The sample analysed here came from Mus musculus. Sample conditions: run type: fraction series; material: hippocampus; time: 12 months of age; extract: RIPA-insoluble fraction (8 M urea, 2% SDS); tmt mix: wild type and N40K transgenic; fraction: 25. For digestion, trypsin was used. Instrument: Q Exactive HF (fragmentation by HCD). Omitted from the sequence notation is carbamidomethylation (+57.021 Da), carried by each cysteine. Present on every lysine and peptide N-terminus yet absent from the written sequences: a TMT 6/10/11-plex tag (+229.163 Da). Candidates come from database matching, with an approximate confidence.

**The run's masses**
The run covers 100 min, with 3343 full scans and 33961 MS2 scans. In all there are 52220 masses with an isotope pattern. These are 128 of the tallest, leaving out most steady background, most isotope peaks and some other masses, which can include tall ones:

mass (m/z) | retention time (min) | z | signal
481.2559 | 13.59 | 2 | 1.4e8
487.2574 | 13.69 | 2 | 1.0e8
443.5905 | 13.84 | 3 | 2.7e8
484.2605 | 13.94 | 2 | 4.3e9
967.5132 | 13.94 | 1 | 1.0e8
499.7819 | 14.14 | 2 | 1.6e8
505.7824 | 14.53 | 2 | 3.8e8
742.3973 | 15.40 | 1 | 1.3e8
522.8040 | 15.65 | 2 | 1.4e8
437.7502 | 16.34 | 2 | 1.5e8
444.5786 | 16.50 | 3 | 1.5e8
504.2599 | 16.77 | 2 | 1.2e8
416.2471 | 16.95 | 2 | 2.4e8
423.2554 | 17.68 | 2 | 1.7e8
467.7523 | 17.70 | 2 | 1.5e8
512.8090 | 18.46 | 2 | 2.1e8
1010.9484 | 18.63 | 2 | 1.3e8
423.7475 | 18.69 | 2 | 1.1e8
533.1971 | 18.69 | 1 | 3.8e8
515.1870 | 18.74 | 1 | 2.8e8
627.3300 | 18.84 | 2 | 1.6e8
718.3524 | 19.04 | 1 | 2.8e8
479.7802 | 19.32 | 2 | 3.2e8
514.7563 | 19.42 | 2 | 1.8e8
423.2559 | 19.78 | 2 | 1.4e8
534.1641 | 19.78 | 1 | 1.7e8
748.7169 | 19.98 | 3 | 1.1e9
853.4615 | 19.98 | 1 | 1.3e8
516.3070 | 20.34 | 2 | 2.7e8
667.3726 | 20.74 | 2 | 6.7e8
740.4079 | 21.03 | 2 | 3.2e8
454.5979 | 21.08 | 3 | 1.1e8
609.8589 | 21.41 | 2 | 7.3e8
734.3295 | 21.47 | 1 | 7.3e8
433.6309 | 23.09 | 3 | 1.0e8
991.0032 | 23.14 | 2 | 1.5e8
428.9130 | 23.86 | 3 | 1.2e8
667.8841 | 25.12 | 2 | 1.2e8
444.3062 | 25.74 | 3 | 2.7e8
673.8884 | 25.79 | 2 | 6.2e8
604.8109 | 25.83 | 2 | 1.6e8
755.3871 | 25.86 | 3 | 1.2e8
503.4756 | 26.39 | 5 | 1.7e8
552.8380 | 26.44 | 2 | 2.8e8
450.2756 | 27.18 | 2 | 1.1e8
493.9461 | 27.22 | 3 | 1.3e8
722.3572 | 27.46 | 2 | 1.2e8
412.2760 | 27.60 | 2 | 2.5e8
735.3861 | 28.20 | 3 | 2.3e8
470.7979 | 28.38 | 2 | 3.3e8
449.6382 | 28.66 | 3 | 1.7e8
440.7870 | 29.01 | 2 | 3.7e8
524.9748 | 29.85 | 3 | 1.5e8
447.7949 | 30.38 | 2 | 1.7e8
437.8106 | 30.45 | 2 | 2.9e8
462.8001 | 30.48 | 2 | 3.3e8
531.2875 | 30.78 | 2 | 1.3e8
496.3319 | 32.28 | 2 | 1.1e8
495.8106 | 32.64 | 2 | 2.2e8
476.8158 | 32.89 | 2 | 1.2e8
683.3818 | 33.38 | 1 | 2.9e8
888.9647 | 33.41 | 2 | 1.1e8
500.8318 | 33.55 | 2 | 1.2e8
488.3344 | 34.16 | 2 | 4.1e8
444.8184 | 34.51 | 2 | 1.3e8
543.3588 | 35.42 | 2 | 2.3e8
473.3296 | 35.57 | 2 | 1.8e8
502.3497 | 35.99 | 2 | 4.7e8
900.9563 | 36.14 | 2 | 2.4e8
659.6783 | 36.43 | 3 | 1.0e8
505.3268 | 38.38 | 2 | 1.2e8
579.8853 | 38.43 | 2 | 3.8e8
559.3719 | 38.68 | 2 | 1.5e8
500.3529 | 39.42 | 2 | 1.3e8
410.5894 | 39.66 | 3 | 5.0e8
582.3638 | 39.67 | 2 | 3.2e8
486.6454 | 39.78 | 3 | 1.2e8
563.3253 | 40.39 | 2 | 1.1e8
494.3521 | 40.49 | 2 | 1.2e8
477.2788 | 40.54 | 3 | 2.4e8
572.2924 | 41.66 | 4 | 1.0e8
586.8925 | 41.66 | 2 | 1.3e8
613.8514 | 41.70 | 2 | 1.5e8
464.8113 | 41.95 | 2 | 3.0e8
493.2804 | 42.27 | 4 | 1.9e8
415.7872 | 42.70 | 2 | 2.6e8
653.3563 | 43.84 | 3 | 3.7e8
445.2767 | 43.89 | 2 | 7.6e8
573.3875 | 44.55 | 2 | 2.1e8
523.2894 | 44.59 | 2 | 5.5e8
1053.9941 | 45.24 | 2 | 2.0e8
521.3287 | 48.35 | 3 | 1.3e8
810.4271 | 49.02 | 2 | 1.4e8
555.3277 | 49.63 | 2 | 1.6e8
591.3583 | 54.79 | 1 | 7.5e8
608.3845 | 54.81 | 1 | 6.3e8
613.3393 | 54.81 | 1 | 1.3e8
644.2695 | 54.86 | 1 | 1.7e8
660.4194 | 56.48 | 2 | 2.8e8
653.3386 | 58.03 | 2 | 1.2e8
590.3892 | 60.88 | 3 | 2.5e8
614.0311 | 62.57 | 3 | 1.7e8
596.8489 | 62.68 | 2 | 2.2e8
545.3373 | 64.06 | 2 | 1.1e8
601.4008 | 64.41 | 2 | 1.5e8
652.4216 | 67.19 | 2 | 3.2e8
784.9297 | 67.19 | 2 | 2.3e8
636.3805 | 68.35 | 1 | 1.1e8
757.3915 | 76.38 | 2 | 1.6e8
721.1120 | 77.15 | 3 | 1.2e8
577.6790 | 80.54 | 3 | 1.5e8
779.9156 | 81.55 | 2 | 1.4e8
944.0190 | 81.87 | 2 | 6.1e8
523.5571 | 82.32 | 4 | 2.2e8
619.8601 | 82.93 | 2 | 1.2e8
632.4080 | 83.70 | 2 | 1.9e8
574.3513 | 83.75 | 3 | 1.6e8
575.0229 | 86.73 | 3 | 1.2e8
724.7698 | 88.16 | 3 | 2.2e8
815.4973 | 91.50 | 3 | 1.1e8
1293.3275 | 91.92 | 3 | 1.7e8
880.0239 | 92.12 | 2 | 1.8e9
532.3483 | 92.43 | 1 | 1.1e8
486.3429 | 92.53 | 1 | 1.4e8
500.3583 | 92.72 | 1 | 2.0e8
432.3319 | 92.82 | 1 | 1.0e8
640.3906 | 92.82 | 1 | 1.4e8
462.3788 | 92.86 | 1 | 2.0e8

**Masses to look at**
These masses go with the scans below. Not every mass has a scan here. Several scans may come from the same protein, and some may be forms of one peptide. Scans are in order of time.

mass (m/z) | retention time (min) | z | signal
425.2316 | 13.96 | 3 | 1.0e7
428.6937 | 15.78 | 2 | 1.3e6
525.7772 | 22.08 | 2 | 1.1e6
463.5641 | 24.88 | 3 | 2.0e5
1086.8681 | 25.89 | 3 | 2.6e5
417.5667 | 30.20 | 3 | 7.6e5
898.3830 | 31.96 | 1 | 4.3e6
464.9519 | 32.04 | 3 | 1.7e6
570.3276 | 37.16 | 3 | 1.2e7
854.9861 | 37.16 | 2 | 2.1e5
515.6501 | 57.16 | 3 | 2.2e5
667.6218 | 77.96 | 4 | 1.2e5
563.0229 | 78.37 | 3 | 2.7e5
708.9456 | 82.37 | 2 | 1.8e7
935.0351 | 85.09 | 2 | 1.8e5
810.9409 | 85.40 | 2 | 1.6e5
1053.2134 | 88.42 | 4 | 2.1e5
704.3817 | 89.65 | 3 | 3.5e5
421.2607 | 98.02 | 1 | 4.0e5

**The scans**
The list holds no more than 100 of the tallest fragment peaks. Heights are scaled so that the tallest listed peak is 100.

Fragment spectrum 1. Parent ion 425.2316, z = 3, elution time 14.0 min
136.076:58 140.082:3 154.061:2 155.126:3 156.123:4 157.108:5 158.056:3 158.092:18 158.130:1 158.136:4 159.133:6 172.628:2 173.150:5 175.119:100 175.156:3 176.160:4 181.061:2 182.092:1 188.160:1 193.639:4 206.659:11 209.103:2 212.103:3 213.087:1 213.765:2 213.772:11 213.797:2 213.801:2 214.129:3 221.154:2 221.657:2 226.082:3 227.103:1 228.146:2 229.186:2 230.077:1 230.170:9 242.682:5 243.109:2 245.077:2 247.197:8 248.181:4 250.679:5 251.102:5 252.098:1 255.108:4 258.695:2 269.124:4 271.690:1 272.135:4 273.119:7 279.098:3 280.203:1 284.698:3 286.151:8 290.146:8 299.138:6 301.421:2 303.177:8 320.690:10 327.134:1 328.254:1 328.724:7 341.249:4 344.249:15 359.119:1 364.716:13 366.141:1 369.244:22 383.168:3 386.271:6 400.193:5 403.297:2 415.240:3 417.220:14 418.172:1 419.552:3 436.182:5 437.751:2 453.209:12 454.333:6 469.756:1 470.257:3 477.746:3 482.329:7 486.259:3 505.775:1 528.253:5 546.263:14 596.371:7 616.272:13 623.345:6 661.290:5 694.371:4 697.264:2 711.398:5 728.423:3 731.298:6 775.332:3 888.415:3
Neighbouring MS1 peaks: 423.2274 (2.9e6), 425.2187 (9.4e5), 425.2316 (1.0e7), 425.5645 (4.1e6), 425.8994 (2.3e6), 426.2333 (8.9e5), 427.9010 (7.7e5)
Candidate: RINDENQR 99%
Peak assignments: 175.119 = y1, 303.177 = y2, 417.220 = y3, 546.263 = y4, 661.290 = y5, 775.332 = y6, 888.415 = y7, 386.271 = b1, 193.639 = b1(2+), 728.423 = b4, 364.716 = b4(2+), 486.259 = b6(2+), 157.108 = y1-H2O, 158.092 = y1-NH3, 286.151 = y2-NH3, 400.193 = y3-NH3, 528.253 = y4-H2O, 482.329 = b2-NH3, 596.371 = b3-NH3, 711.398 = b4-NH3, 477.746 = b6-NH3(2+), 419.552 = parent-NH3(3+), 359.119 = internal NDE, 230.170 = whole tag

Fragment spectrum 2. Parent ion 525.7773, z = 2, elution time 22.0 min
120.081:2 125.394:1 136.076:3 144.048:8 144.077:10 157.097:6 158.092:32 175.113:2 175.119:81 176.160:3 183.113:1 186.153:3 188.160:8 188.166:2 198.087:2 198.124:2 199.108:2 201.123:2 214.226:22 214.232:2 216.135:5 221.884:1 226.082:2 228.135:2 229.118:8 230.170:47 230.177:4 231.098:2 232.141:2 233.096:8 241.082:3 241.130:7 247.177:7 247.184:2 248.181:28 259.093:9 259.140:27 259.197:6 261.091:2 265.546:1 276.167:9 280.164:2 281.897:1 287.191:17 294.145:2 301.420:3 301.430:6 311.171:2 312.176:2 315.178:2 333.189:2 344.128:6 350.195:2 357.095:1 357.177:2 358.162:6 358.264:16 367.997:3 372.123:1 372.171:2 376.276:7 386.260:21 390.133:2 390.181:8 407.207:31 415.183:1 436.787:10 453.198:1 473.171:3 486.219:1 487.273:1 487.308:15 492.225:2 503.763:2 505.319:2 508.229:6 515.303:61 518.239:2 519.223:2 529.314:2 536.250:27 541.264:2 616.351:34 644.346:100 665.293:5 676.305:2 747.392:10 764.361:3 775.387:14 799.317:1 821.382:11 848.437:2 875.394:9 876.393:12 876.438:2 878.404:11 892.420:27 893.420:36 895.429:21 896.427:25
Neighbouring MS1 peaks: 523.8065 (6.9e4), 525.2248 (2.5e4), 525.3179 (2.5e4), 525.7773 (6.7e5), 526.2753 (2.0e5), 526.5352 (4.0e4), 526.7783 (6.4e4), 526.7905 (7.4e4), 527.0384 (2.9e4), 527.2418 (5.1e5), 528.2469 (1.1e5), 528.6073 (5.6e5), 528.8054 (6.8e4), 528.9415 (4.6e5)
Candidate: GVEEMTR 99%
Peak assignments: 175.119 = y1, 276.167 = y2, 407.207 = y3, 536.250 = y4, 665.293 = y5, 764.361 = y6, 287.191 = b1, 386.260 = b2, 515.303 = b3, 644.346 = b4, 775.387 = b5, 876.438 = b6, 158.092 = y1-NH3, 259.140 = y2-NH3, 390.181 = y3-NH3, 518.239 = y4-H2O, 519.223 = y4-NH3, 259.197 = a1, 358.264 = a2, 487.308 = a3, 616.351 = a4, 747.392 = a5, 848.437 = a6, 201.123 = internal VE-CO, 229.118 = internal VE, 231.098 = internal EE-CO, 233.096 = internal MT, 241.082 = internal EE-H2O, 259.093 = internal EE, 261.091 = internal EM, 358.162 = internal VEE, 372.123 = internal EEM-H2O, 390.133 = internal EEM, 230.170 = whole tag

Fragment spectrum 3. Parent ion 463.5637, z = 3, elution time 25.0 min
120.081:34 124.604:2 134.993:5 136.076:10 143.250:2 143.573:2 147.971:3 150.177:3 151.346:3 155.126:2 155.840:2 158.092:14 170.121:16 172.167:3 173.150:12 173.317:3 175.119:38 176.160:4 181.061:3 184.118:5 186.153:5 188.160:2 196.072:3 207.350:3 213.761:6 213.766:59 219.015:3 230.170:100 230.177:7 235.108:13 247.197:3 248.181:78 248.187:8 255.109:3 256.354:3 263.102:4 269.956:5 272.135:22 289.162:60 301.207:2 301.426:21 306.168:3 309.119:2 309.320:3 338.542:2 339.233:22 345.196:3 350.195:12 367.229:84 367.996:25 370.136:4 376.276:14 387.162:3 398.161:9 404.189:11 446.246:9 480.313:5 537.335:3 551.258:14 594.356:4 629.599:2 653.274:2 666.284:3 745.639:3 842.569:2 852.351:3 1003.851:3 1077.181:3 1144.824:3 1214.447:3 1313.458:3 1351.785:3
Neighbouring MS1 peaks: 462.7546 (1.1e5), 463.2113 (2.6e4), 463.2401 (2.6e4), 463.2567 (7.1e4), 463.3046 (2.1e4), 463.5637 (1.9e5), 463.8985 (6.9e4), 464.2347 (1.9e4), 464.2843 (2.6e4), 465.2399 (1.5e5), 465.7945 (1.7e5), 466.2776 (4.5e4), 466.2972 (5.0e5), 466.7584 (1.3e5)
Candidate: HLGGEDFDNR 99%
Peak assignments: 175.119 = y1, 289.162 = y2, 404.189 = y3, 551.258 = y4, 666.284 = y5, 852.351 = y7, 367.229 = b1, 184.118 = b1(2+), 480.313 = b2, 537.335 = b3, 594.356 = b4, 158.092 = y1-NH3, 272.135 = y2-NH3, 387.162 = y3-NH3, 339.233 = a1, 120.081 = Imm-F, 230.170 = whole tag

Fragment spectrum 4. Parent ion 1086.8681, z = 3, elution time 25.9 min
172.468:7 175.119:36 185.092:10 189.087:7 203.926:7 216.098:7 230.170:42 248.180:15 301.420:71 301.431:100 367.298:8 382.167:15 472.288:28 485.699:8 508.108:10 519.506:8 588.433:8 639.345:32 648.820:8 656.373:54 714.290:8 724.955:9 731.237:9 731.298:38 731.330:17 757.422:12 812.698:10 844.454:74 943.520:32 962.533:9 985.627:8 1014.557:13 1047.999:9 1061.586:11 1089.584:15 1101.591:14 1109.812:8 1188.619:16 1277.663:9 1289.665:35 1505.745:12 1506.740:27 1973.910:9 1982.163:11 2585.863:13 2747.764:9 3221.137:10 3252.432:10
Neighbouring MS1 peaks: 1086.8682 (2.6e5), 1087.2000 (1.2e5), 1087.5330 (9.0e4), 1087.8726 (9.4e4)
Candidate: RSVSNSTQTSSSSSQSETSSAVSTPSPVTR 90%
Peak assignments: 175.119 = y1, 472.288 = y4, 656.373 = y6, 757.422 = y7, 844.454 = y8, 943.520 = y9, 1014.557 = y10, 1101.591 = y11, 1188.619 = y12, 1289.665 = y13, 1505.745 = y15, 1089.584 = b8, 1277.663 = b10, 1061.586 = a8, 185.092 = internal PS, 189.087 = internal ST, 216.098 = internal SQ, 230.170 = whole tag

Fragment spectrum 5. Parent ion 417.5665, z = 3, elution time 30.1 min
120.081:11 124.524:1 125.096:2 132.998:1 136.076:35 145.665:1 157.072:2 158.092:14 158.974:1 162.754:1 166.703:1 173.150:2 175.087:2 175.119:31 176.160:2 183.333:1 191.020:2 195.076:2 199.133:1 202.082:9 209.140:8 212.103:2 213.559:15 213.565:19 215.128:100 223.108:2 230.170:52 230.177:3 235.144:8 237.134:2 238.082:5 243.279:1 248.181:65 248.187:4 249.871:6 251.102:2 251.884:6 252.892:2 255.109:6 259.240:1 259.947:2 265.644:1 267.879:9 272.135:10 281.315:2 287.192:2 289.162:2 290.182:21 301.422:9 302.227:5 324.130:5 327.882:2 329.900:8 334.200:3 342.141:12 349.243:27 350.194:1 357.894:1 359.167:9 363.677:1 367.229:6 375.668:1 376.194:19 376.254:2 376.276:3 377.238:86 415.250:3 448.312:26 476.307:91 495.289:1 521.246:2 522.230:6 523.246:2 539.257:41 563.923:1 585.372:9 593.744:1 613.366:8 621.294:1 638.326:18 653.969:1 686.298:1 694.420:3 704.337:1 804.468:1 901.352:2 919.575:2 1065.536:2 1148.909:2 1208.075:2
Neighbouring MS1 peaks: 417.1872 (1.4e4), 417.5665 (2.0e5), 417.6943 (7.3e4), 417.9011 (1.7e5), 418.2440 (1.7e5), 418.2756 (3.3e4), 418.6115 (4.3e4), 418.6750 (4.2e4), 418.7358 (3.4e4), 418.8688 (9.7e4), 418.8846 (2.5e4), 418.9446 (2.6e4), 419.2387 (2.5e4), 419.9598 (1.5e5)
Candidate: FVHVYSNR 99%
Peak assignments: 175.119 = y1, 289.162 = y2, 376.194 = y3, 539.257 = y4, 638.326 = y5, 377.238 = b1, 476.307 = b2, 613.366 = b3, 158.092 = y1-NH3, 272.135 = y2-NH3, 359.167 = y3-NH3, 521.246 = y4-H2O, 522.230 = y4-NH3, 621.294 = y5-NH3, 694.420 = b4-H2O, 349.243 = a1, 448.312 = a2, 585.372 = a3, 202.082 = internal SN, 209.140 = internal VH-CO, 223.108 = internal YS-CO, 237.134 = internal VH, 251.102 = internal YS, 120.081 = Imm-F, 136.076 = Imm-Y, 230.170 = whole tag

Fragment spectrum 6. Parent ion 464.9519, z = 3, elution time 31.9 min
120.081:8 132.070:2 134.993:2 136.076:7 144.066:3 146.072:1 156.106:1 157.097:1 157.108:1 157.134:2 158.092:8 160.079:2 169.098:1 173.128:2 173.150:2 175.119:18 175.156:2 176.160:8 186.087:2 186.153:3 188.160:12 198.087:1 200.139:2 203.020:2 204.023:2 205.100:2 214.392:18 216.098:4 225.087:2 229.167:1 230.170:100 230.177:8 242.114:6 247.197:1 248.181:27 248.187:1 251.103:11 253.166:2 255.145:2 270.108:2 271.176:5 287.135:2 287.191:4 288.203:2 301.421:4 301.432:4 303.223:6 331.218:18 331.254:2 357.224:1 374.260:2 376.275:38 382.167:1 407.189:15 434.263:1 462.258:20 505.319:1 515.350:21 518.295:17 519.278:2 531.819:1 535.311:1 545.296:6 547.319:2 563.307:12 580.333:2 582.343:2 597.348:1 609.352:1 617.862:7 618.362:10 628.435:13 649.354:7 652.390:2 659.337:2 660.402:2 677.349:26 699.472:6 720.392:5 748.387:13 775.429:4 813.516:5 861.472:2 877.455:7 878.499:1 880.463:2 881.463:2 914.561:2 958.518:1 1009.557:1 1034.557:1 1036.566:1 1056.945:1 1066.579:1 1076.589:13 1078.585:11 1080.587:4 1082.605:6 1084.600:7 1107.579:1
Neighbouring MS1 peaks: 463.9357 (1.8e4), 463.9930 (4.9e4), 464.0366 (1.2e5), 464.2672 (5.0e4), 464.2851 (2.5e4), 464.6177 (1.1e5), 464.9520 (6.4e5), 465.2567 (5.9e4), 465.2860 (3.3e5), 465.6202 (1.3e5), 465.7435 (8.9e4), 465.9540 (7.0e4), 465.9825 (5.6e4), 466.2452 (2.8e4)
Candidate: TMTNALRK 99%
Peak assignments: 376.275 = y1, 531.819 = y7(2+), 331.218 = b1, 462.258 = b2, 563.307 = b3, 677.349 = b4, 748.387 = b5, 861.472 = b6, 515.350 = y2-NH3, 628.435 = y3-NH3, 699.472 = y4-NH3, 813.516 = y5-NH3, 914.561 = y6-NH3, 545.296 = b3-H2O, 659.337 = b4-H2O, 303.223 = a1, 434.263 = a2, 535.311 = a3, 649.354 = a4, 720.392 = a5, 287.135 = internal TNA, 230.170 = whole tag

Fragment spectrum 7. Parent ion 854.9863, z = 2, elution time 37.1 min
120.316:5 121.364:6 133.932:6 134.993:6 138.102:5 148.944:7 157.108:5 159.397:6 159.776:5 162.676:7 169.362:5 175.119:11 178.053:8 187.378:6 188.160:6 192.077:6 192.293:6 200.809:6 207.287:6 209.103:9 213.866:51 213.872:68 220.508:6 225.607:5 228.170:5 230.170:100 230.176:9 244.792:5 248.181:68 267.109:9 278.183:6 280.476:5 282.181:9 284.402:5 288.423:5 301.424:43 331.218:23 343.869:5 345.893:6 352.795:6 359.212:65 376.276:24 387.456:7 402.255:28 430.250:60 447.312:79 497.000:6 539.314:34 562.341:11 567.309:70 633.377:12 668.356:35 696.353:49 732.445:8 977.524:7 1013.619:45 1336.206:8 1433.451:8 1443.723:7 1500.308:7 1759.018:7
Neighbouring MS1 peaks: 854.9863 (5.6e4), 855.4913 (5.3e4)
Candidate: EAHEPLAVADAK 99%
Peak assignments: 376.276 = y1, 447.312 = y2, 562.341 = y3, 633.377 = y4, 732.445 = y5, 1013.619 = y8, 359.212 = b1, 430.250 = b2, 567.309 = b3, 696.353 = b4, 977.524 = b7, 331.218 = a1, 402.255 = a2, 539.314 = a3, 668.356 = a4, 209.103 = internal AH, 267.109 = internal HE, 282.181 = internal PLA, 230.170 = whole tag

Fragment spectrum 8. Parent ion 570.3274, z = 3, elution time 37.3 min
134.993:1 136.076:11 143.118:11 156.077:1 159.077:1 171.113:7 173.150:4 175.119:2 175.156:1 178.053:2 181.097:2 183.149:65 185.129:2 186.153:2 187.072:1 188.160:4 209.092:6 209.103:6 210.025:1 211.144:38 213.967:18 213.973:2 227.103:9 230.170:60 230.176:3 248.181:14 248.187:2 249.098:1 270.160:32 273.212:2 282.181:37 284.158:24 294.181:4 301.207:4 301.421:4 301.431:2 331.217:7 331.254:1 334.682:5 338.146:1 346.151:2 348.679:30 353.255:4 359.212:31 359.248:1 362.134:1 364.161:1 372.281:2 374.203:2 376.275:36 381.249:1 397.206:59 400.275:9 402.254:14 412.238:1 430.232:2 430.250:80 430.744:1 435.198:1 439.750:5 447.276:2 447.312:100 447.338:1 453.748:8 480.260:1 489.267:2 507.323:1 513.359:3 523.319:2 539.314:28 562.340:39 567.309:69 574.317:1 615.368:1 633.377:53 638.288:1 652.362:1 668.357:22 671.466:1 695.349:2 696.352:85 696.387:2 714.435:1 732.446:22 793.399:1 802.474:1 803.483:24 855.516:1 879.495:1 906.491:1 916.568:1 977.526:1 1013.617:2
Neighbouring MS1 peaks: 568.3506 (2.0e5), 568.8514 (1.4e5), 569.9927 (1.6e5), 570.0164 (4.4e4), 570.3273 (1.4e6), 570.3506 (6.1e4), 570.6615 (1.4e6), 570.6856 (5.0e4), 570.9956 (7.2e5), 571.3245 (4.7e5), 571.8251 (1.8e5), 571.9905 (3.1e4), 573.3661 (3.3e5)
Same neutral mass as scan 7, in a different charge state and at about the same time. Recurring here: that scan's b4, b7, y1, y2, y3, y4, y5 and y8.
Candidate: EAHEPLAVADAK 99%
Peak assignments: 376.275 = y1, 447.312 = y2, 562.340 = y3, 633.377 = y4, 732.446 = y5, 803.483 = y6, 916.568 = y7, 1013.617 = y8, 359.212 = b1, 430.250 = b2, 567.309 = b3, 284.158 = b3(2+), 696.352 = b4, 348.679 = b4(2+), 793.399 = b5, 397.206 = b5(2+), 906.491 = b6, 453.748 = b6(2+), 977.526 = b7, 489.267 = b7(2+), 574.317 = b9(2+), 359.248 = y1-NH3, 615.368 = y4-H2O, 714.435 = y5-H2O, 412.238 = b2-H2O, 480.260 = b7-H2O(2+), 331.217 = a1, 402.254 = a2, 539.314 = a3, 668.357 = a4, 143.118 = internal AV-CO, 159.077 = internal AD-CO, 171.113 = internal AV, 183.149 = internal PL-CO, 185.129 = internal LA, 187.072 = internal AD, 209.092 = internal EP-H2O, 209.103 = internal AH, 211.144 = internal PL, 227.103 = internal EP, 282.181 = internal PLA, 338.146 = internal AHE, 346.151 = internal HEP-H2O, 364.161 = internal HEP, 381.249 = internal PLAV, 435.198 = internal AHEP, 230.170 = whole tag

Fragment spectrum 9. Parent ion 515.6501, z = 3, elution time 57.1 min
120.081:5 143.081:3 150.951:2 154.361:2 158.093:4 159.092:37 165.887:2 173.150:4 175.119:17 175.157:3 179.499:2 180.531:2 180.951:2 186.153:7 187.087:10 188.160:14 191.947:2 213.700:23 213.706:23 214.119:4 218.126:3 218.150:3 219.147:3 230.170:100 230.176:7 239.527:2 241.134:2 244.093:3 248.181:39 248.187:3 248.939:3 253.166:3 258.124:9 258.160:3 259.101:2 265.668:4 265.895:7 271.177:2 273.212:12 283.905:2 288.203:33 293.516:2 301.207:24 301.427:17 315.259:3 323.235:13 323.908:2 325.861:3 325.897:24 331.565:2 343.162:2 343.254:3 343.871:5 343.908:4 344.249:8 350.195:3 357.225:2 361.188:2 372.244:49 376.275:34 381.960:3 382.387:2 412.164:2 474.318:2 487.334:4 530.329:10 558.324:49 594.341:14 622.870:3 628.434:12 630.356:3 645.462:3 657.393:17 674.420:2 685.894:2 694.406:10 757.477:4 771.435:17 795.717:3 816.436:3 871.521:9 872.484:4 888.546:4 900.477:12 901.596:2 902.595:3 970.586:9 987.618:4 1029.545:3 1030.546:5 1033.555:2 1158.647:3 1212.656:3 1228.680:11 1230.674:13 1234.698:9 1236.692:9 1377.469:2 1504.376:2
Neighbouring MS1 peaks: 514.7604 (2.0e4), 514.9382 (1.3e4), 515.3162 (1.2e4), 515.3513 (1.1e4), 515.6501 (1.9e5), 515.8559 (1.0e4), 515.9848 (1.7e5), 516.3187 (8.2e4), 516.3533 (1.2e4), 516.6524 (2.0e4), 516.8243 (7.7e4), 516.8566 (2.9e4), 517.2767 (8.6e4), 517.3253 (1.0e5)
Candidate: AAWVNEIRK 99%
Peak assignments: 376.275 = y1, 645.462 = y3, 323.235 = y3(2+), 888.546 = y5, 987.618 = y6, 622.870 = y8(2+), 301.207 = b1, 372.244 = b2, 558.324 = b3, 657.393 = b4, 771.435 = b5, 900.477 = b6, 628.434 = y3-NH3, 757.477 = y4-NH3, 871.521 = y5-NH3, 970.586 = y6-NH3, 273.212 = a1, 344.249 = a2, 530.329 = a3, 872.484 = a6, 343.162 = internal VNE, 159.092 = Imm-W, 230.170 = whole tag

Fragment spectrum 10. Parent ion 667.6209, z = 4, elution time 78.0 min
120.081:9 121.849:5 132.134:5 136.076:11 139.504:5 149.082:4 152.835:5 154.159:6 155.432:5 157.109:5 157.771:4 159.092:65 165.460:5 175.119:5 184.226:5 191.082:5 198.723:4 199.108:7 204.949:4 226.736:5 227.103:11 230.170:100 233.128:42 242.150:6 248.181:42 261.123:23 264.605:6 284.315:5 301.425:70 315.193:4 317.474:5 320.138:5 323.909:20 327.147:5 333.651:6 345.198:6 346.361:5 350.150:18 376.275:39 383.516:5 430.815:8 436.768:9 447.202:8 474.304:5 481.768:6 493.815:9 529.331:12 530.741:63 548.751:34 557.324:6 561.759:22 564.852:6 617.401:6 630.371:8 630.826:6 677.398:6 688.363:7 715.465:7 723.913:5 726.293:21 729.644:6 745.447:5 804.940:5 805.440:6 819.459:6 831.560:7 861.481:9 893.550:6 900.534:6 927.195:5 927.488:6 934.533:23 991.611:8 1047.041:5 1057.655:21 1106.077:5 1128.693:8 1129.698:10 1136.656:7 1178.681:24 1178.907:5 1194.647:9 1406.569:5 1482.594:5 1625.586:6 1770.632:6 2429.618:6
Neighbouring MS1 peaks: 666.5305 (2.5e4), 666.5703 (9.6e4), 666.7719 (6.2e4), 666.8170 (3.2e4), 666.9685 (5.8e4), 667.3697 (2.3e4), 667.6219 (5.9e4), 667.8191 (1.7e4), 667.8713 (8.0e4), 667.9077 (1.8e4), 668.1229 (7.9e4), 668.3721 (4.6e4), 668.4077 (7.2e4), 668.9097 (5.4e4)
Candidate: RSTMVGTPYWMAPEVVTRK 90%
Peak assignments: 376.275 = y1, 831.560 = y5, 1057.655 = y7, 529.331 = y7(2+), 1128.693 = y8, 564.852 = y8(2+), 630.371 = y9(2+), 804.940 = y11(2+), 861.481 = b6, 481.768 = b7(2+), 715.465 = y4-NH3, 557.324 = b3-NH3, 688.363 = b4-NH3, 447.202 = internal PYW, 136.076 = Imm-Y, 159.092 = Imm-W, 230.170 = whole tag, 805.440 = y11(2+) 13C, 1129.698 = y8 13C

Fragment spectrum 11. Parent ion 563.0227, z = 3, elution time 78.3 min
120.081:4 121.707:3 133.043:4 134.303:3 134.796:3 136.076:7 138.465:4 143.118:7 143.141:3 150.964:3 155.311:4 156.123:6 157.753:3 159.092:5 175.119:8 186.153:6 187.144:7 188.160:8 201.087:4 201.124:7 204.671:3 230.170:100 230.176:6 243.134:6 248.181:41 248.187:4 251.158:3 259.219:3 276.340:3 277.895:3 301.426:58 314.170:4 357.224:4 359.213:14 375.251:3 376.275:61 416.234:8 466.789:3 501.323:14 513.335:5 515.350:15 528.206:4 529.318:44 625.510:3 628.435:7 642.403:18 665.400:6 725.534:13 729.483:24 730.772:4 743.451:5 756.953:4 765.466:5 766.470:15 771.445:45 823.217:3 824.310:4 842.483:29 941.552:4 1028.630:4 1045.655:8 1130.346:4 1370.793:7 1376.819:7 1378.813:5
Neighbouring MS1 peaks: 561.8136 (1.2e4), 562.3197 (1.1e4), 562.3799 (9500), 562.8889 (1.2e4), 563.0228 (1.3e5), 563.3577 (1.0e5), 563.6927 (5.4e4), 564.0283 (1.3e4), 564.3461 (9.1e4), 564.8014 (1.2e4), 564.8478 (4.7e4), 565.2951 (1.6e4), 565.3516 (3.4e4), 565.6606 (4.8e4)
Candidate: EGILEAVTIRK 98%
Peak assignments: 376.275 = y1, 1045.655 = y7, 359.213 = b1, 416.234 = b2, 529.318 = b3, 642.403 = b4, 771.445 = b5, 842.483 = b6, 941.552 = b7, 515.350 = y2-NH3, 628.435 = y3-NH3, 729.483 = y4-NH3, 1028.630 = y7-NH3, 501.323 = a3, 743.451 = a5, 201.087 = internal EA, 201.124 = internal VT, 243.134 = internal LE, 314.170 = internal LEA, 230.170 = whole tag

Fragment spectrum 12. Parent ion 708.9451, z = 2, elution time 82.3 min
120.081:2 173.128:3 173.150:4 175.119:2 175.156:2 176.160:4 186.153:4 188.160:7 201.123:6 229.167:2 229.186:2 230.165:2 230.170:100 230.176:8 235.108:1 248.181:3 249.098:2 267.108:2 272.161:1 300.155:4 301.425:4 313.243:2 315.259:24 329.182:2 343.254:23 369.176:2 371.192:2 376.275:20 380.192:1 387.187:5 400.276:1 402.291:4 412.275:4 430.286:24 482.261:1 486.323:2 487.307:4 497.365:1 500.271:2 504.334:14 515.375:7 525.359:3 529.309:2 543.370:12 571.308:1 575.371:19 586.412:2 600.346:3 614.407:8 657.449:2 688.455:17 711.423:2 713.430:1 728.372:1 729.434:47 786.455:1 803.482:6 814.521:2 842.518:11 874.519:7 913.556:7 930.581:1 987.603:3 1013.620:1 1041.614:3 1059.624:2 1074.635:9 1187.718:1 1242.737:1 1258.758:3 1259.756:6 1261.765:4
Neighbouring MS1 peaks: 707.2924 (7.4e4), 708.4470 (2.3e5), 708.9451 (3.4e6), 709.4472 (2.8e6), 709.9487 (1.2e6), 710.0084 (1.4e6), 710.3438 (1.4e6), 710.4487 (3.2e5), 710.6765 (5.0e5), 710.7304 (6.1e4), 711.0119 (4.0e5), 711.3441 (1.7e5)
Candidate: ISLADIAQK 99%
Peak assignments: 376.275 = y1, 504.334 = y2, 575.371 = y3, 688.455 = y4, 803.482 = y5, 874.519 = y6, 987.603 = y7, 1074.635 = y8, 343.254 = b1, 430.286 = b2, 543.370 = b3, 614.407 = b4, 729.434 = b5, 842.518 = b6, 913.556 = b7, 1041.614 = b8, 486.323 = y2-H2O, 487.307 = y2-NH3, 786.455 = y5-NH3, 529.309 = y8-NH3(2+), 412.275 = b2-H2O, 525.359 = b3-H2O, 711.423 = b5-H2O, 315.259 = a1, 402.291 = a2, 515.375 = a3, 586.412 = a4, 814.521 = a6, 1013.620 = a8, 173.128 = internal SL-CO, 201.123 = internal SL, 272.161 = internal SLA, 300.155 = internal LAD, 371.192 = internal ADIA, 387.187 = internal SLAD, 230.170 = whole tag

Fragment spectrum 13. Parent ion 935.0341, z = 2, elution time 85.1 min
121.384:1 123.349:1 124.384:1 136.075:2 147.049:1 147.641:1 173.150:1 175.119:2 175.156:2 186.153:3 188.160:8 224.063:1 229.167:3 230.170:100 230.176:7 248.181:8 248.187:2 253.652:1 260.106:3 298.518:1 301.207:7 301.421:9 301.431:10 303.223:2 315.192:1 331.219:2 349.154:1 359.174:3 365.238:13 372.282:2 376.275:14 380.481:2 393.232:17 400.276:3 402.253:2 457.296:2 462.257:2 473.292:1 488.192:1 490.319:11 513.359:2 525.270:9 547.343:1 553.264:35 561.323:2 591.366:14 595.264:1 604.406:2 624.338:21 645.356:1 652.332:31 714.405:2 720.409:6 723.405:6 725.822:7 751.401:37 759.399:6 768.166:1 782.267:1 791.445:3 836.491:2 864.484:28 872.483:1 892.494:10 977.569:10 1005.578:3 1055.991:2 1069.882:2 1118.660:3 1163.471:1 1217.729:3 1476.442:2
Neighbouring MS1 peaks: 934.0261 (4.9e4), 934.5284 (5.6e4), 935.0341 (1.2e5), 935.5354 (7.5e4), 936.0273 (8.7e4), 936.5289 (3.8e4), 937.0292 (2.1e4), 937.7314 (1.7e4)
Candidate: YCVVLLTAETNK 99%
Peak assignments: 376.275 = y1, 490.319 = y2, 591.366 = y3, 720.409 = y4, 791.445 = y5, 892.494 = y6, 1005.578 = y7, 1118.660 = y8, 1217.729 = y9, 393.232 = b1, 553.264 = b2, 652.332 = b3, 751.401 = b4, 864.484 = b5, 977.569 = b6, 473.292 = y2-NH3, 365.238 = a1, 525.270 = a2, 624.338 = a3, 723.405 = a4, 836.491 = a5, 260.106 = internal CV, 359.174 = internal CVV, 136.075 = Imm-Y, 230.170 = whole tag

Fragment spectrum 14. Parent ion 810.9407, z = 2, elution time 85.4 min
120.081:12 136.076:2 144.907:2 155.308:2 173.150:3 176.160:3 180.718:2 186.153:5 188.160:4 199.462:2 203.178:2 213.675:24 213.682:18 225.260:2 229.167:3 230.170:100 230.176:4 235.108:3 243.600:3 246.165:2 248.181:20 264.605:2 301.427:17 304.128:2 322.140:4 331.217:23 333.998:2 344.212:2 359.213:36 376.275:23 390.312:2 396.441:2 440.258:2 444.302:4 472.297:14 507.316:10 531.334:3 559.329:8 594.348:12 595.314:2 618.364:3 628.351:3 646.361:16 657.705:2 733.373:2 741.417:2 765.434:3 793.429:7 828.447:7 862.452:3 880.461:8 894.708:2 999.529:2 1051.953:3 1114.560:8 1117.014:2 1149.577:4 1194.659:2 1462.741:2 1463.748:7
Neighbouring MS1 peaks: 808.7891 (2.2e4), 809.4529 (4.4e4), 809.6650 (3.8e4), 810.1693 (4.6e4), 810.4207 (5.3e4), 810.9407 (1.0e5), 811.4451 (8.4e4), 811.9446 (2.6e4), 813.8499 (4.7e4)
Candidate: ELSSFSFSMK 99%
Peak assignments: 376.275 = y1, 507.316 = y2, 594.348 = y3, 741.417 = y4, 828.447 = y5, 1149.577 = y8, 359.213 = b1, 472.297 = b2, 559.329 = b3, 646.361 = b4, 793.429 = b5, 880.461 = b6, 1114.560 = b8, 628.351 = b4-H2O, 862.452 = b6-H2O, 331.217 = a1, 444.302 = a2, 531.334 = a3, 618.364 = a4, 765.434 = a5, 235.108 = internal SF, 304.128 = internal SSF-H2O, 322.140 = internal SSF, 120.081 = Imm-F, 230.170 = whole tag

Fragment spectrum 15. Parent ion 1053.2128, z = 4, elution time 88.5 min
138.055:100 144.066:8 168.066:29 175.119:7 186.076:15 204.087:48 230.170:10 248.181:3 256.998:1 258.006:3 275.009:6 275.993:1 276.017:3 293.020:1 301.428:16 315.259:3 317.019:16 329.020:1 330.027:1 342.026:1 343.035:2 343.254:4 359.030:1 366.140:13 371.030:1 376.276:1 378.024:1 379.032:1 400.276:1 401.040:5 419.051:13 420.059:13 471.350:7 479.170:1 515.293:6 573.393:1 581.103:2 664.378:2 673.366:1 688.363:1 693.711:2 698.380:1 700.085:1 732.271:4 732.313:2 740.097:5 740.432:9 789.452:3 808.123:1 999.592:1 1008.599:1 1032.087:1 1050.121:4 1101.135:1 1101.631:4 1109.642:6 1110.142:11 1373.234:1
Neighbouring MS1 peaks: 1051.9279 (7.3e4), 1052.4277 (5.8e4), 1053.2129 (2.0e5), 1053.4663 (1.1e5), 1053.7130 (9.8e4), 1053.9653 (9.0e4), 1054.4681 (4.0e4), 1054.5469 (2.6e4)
Candidate: no peptide assigned

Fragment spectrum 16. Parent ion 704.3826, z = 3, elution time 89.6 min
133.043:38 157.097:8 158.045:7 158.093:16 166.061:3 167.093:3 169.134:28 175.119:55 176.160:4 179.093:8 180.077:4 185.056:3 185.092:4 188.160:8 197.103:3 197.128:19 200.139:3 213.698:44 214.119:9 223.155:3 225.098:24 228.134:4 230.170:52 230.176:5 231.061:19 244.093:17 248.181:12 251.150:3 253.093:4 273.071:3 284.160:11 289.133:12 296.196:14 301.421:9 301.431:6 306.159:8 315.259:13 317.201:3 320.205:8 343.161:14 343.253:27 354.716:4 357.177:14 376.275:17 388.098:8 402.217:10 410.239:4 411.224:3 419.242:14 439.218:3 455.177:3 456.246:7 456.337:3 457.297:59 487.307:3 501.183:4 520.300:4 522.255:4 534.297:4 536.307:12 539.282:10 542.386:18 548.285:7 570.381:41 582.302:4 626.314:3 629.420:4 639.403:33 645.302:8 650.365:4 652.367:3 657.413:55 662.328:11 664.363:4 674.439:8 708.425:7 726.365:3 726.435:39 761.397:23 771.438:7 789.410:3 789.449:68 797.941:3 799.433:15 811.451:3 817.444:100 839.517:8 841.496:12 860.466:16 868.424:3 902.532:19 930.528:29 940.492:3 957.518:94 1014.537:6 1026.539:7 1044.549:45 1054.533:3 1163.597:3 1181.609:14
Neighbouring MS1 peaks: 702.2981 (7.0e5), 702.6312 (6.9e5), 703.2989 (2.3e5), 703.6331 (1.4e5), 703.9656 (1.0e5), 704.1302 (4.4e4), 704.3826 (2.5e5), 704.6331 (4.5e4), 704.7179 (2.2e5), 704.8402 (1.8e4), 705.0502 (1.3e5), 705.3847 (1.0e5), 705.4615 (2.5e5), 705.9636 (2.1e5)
Candidate: LNLSCIHSPVVNELMR 99%
Peak assignments: 175.119 = y1, 306.159 = y2, 419.242 = y3, 548.285 = y4, 662.328 = y5, 761.397 = y6, 860.466 = y7, 957.518 = y8, 1044.549 = y9, 1181.609 = y10, 343.253 = b1, 457.297 = b2, 570.381 = b3, 657.413 = b4, 817.444 = b5, 930.528 = b6, 534.297 = b7(2+), 158.093 = y1-NH3, 289.133 = y2-NH3, 402.217 = y3-NH3, 645.302 = y5-NH3, 940.492 = y8-NH3, 1026.539 = y9-H2O, 1163.597 = y10-H2O, 582.302 = y10-H2O(2+), 639.403 = b4-H2O, 799.433 = b5-H2O, 315.259 = a1, 542.386 = a3, 629.420 = a4, 789.449 = a5, 902.532 = a6, 157.097 = internal SP-CO, 169.134 = internal PV-CO, 185.092 = internal SP, 197.103 = internal HS-CO, 197.128 = internal PV, 200.139 = internal NL-CO, 214.119 = internal VN, 223.155 = internal IH-CO, 225.098 = internal HS, 228.134 = internal NL, 244.093 = internal NE, 251.150 = internal IH, 284.160 = internal SPV, 296.196 = internal PVV, 343.161 = internal VNE, 357.177 = internal NEL, 410.239 = internal PVVN, 456.246 = internal VNEL, 539.282 = internal PVVNE, 652.367 = internal PVVNEL, 133.043 = Imm-C(cam), 230.170 = whole tag

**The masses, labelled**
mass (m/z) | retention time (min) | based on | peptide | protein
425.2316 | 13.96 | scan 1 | RINDENQR | Cfap45
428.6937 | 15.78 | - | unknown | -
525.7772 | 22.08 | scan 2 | GVEEMTR | Dnajc16
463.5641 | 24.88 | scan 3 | HLGGEDFDNR | Hspa8 (or a close relative)
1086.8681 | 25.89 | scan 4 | RSVSNSTQTSSSSSQSETSSAVSTPSPVTR | Dlc1
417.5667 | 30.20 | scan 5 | FVHVYSNR | Dnajc16
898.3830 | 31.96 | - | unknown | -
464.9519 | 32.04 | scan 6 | TMTNALRK | Psmd3
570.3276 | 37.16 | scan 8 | EAHEPLAVADAK | Nop58
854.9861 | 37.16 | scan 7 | EAHEPLAVADAK | Nop58
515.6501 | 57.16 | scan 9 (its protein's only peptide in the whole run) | AAWVNEIRK | Mcf2l (rests on one peptide)
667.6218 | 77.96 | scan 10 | RSTMVGTPYWMAPEVVTRK | Pak1 (or a close relative)
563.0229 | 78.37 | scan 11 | EGILEAVTIRK | Cfap45
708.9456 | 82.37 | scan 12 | ISLADIAQK | Psmd3
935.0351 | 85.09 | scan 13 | YCVVLLTAETNK | Dnajc16
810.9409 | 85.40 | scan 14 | ELSSFSFSMK | Dlc1
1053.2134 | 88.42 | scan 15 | unknown | -
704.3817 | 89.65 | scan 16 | LNLSCIHSPVVNELMR | Nop58
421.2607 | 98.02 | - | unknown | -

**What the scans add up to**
- Scans 1 and 11: 2 peptides of Cilia- and flagella-associated protein 45 (Cfap45, Q9D9U9). These scans cover residues 136-146 and 317-324 of its 551 residues.
- Scans 2, 5 and 13: 3 peptides of DnaJ homolog subfamily C member 16 (Dnajc16, Q80TN4). These scans cover residues 307-313, 384-395 and 417-424 of its 772 residues.
- Scans 4 and 14: 2 peptides of Rho GTPase-activating protein 7 (Dlc1, Q9R0Z9). These scans cover residues 209-218 and 297-326 of its 1092 residues.
- Scans 6 and 12: 2 peptides of 26S proteasome non-ATPase regulatory subunit 3 (Psmd3, P14685). These scans cover residues 304-311 and 413-421 of its 530 residues.
- Scans 7, 8 and 16: 2 peptides of Nucleolar protein 58 (Nop58, Q6DFW4). These scans cover residues 82-93 and 102-117 of its 536 residues.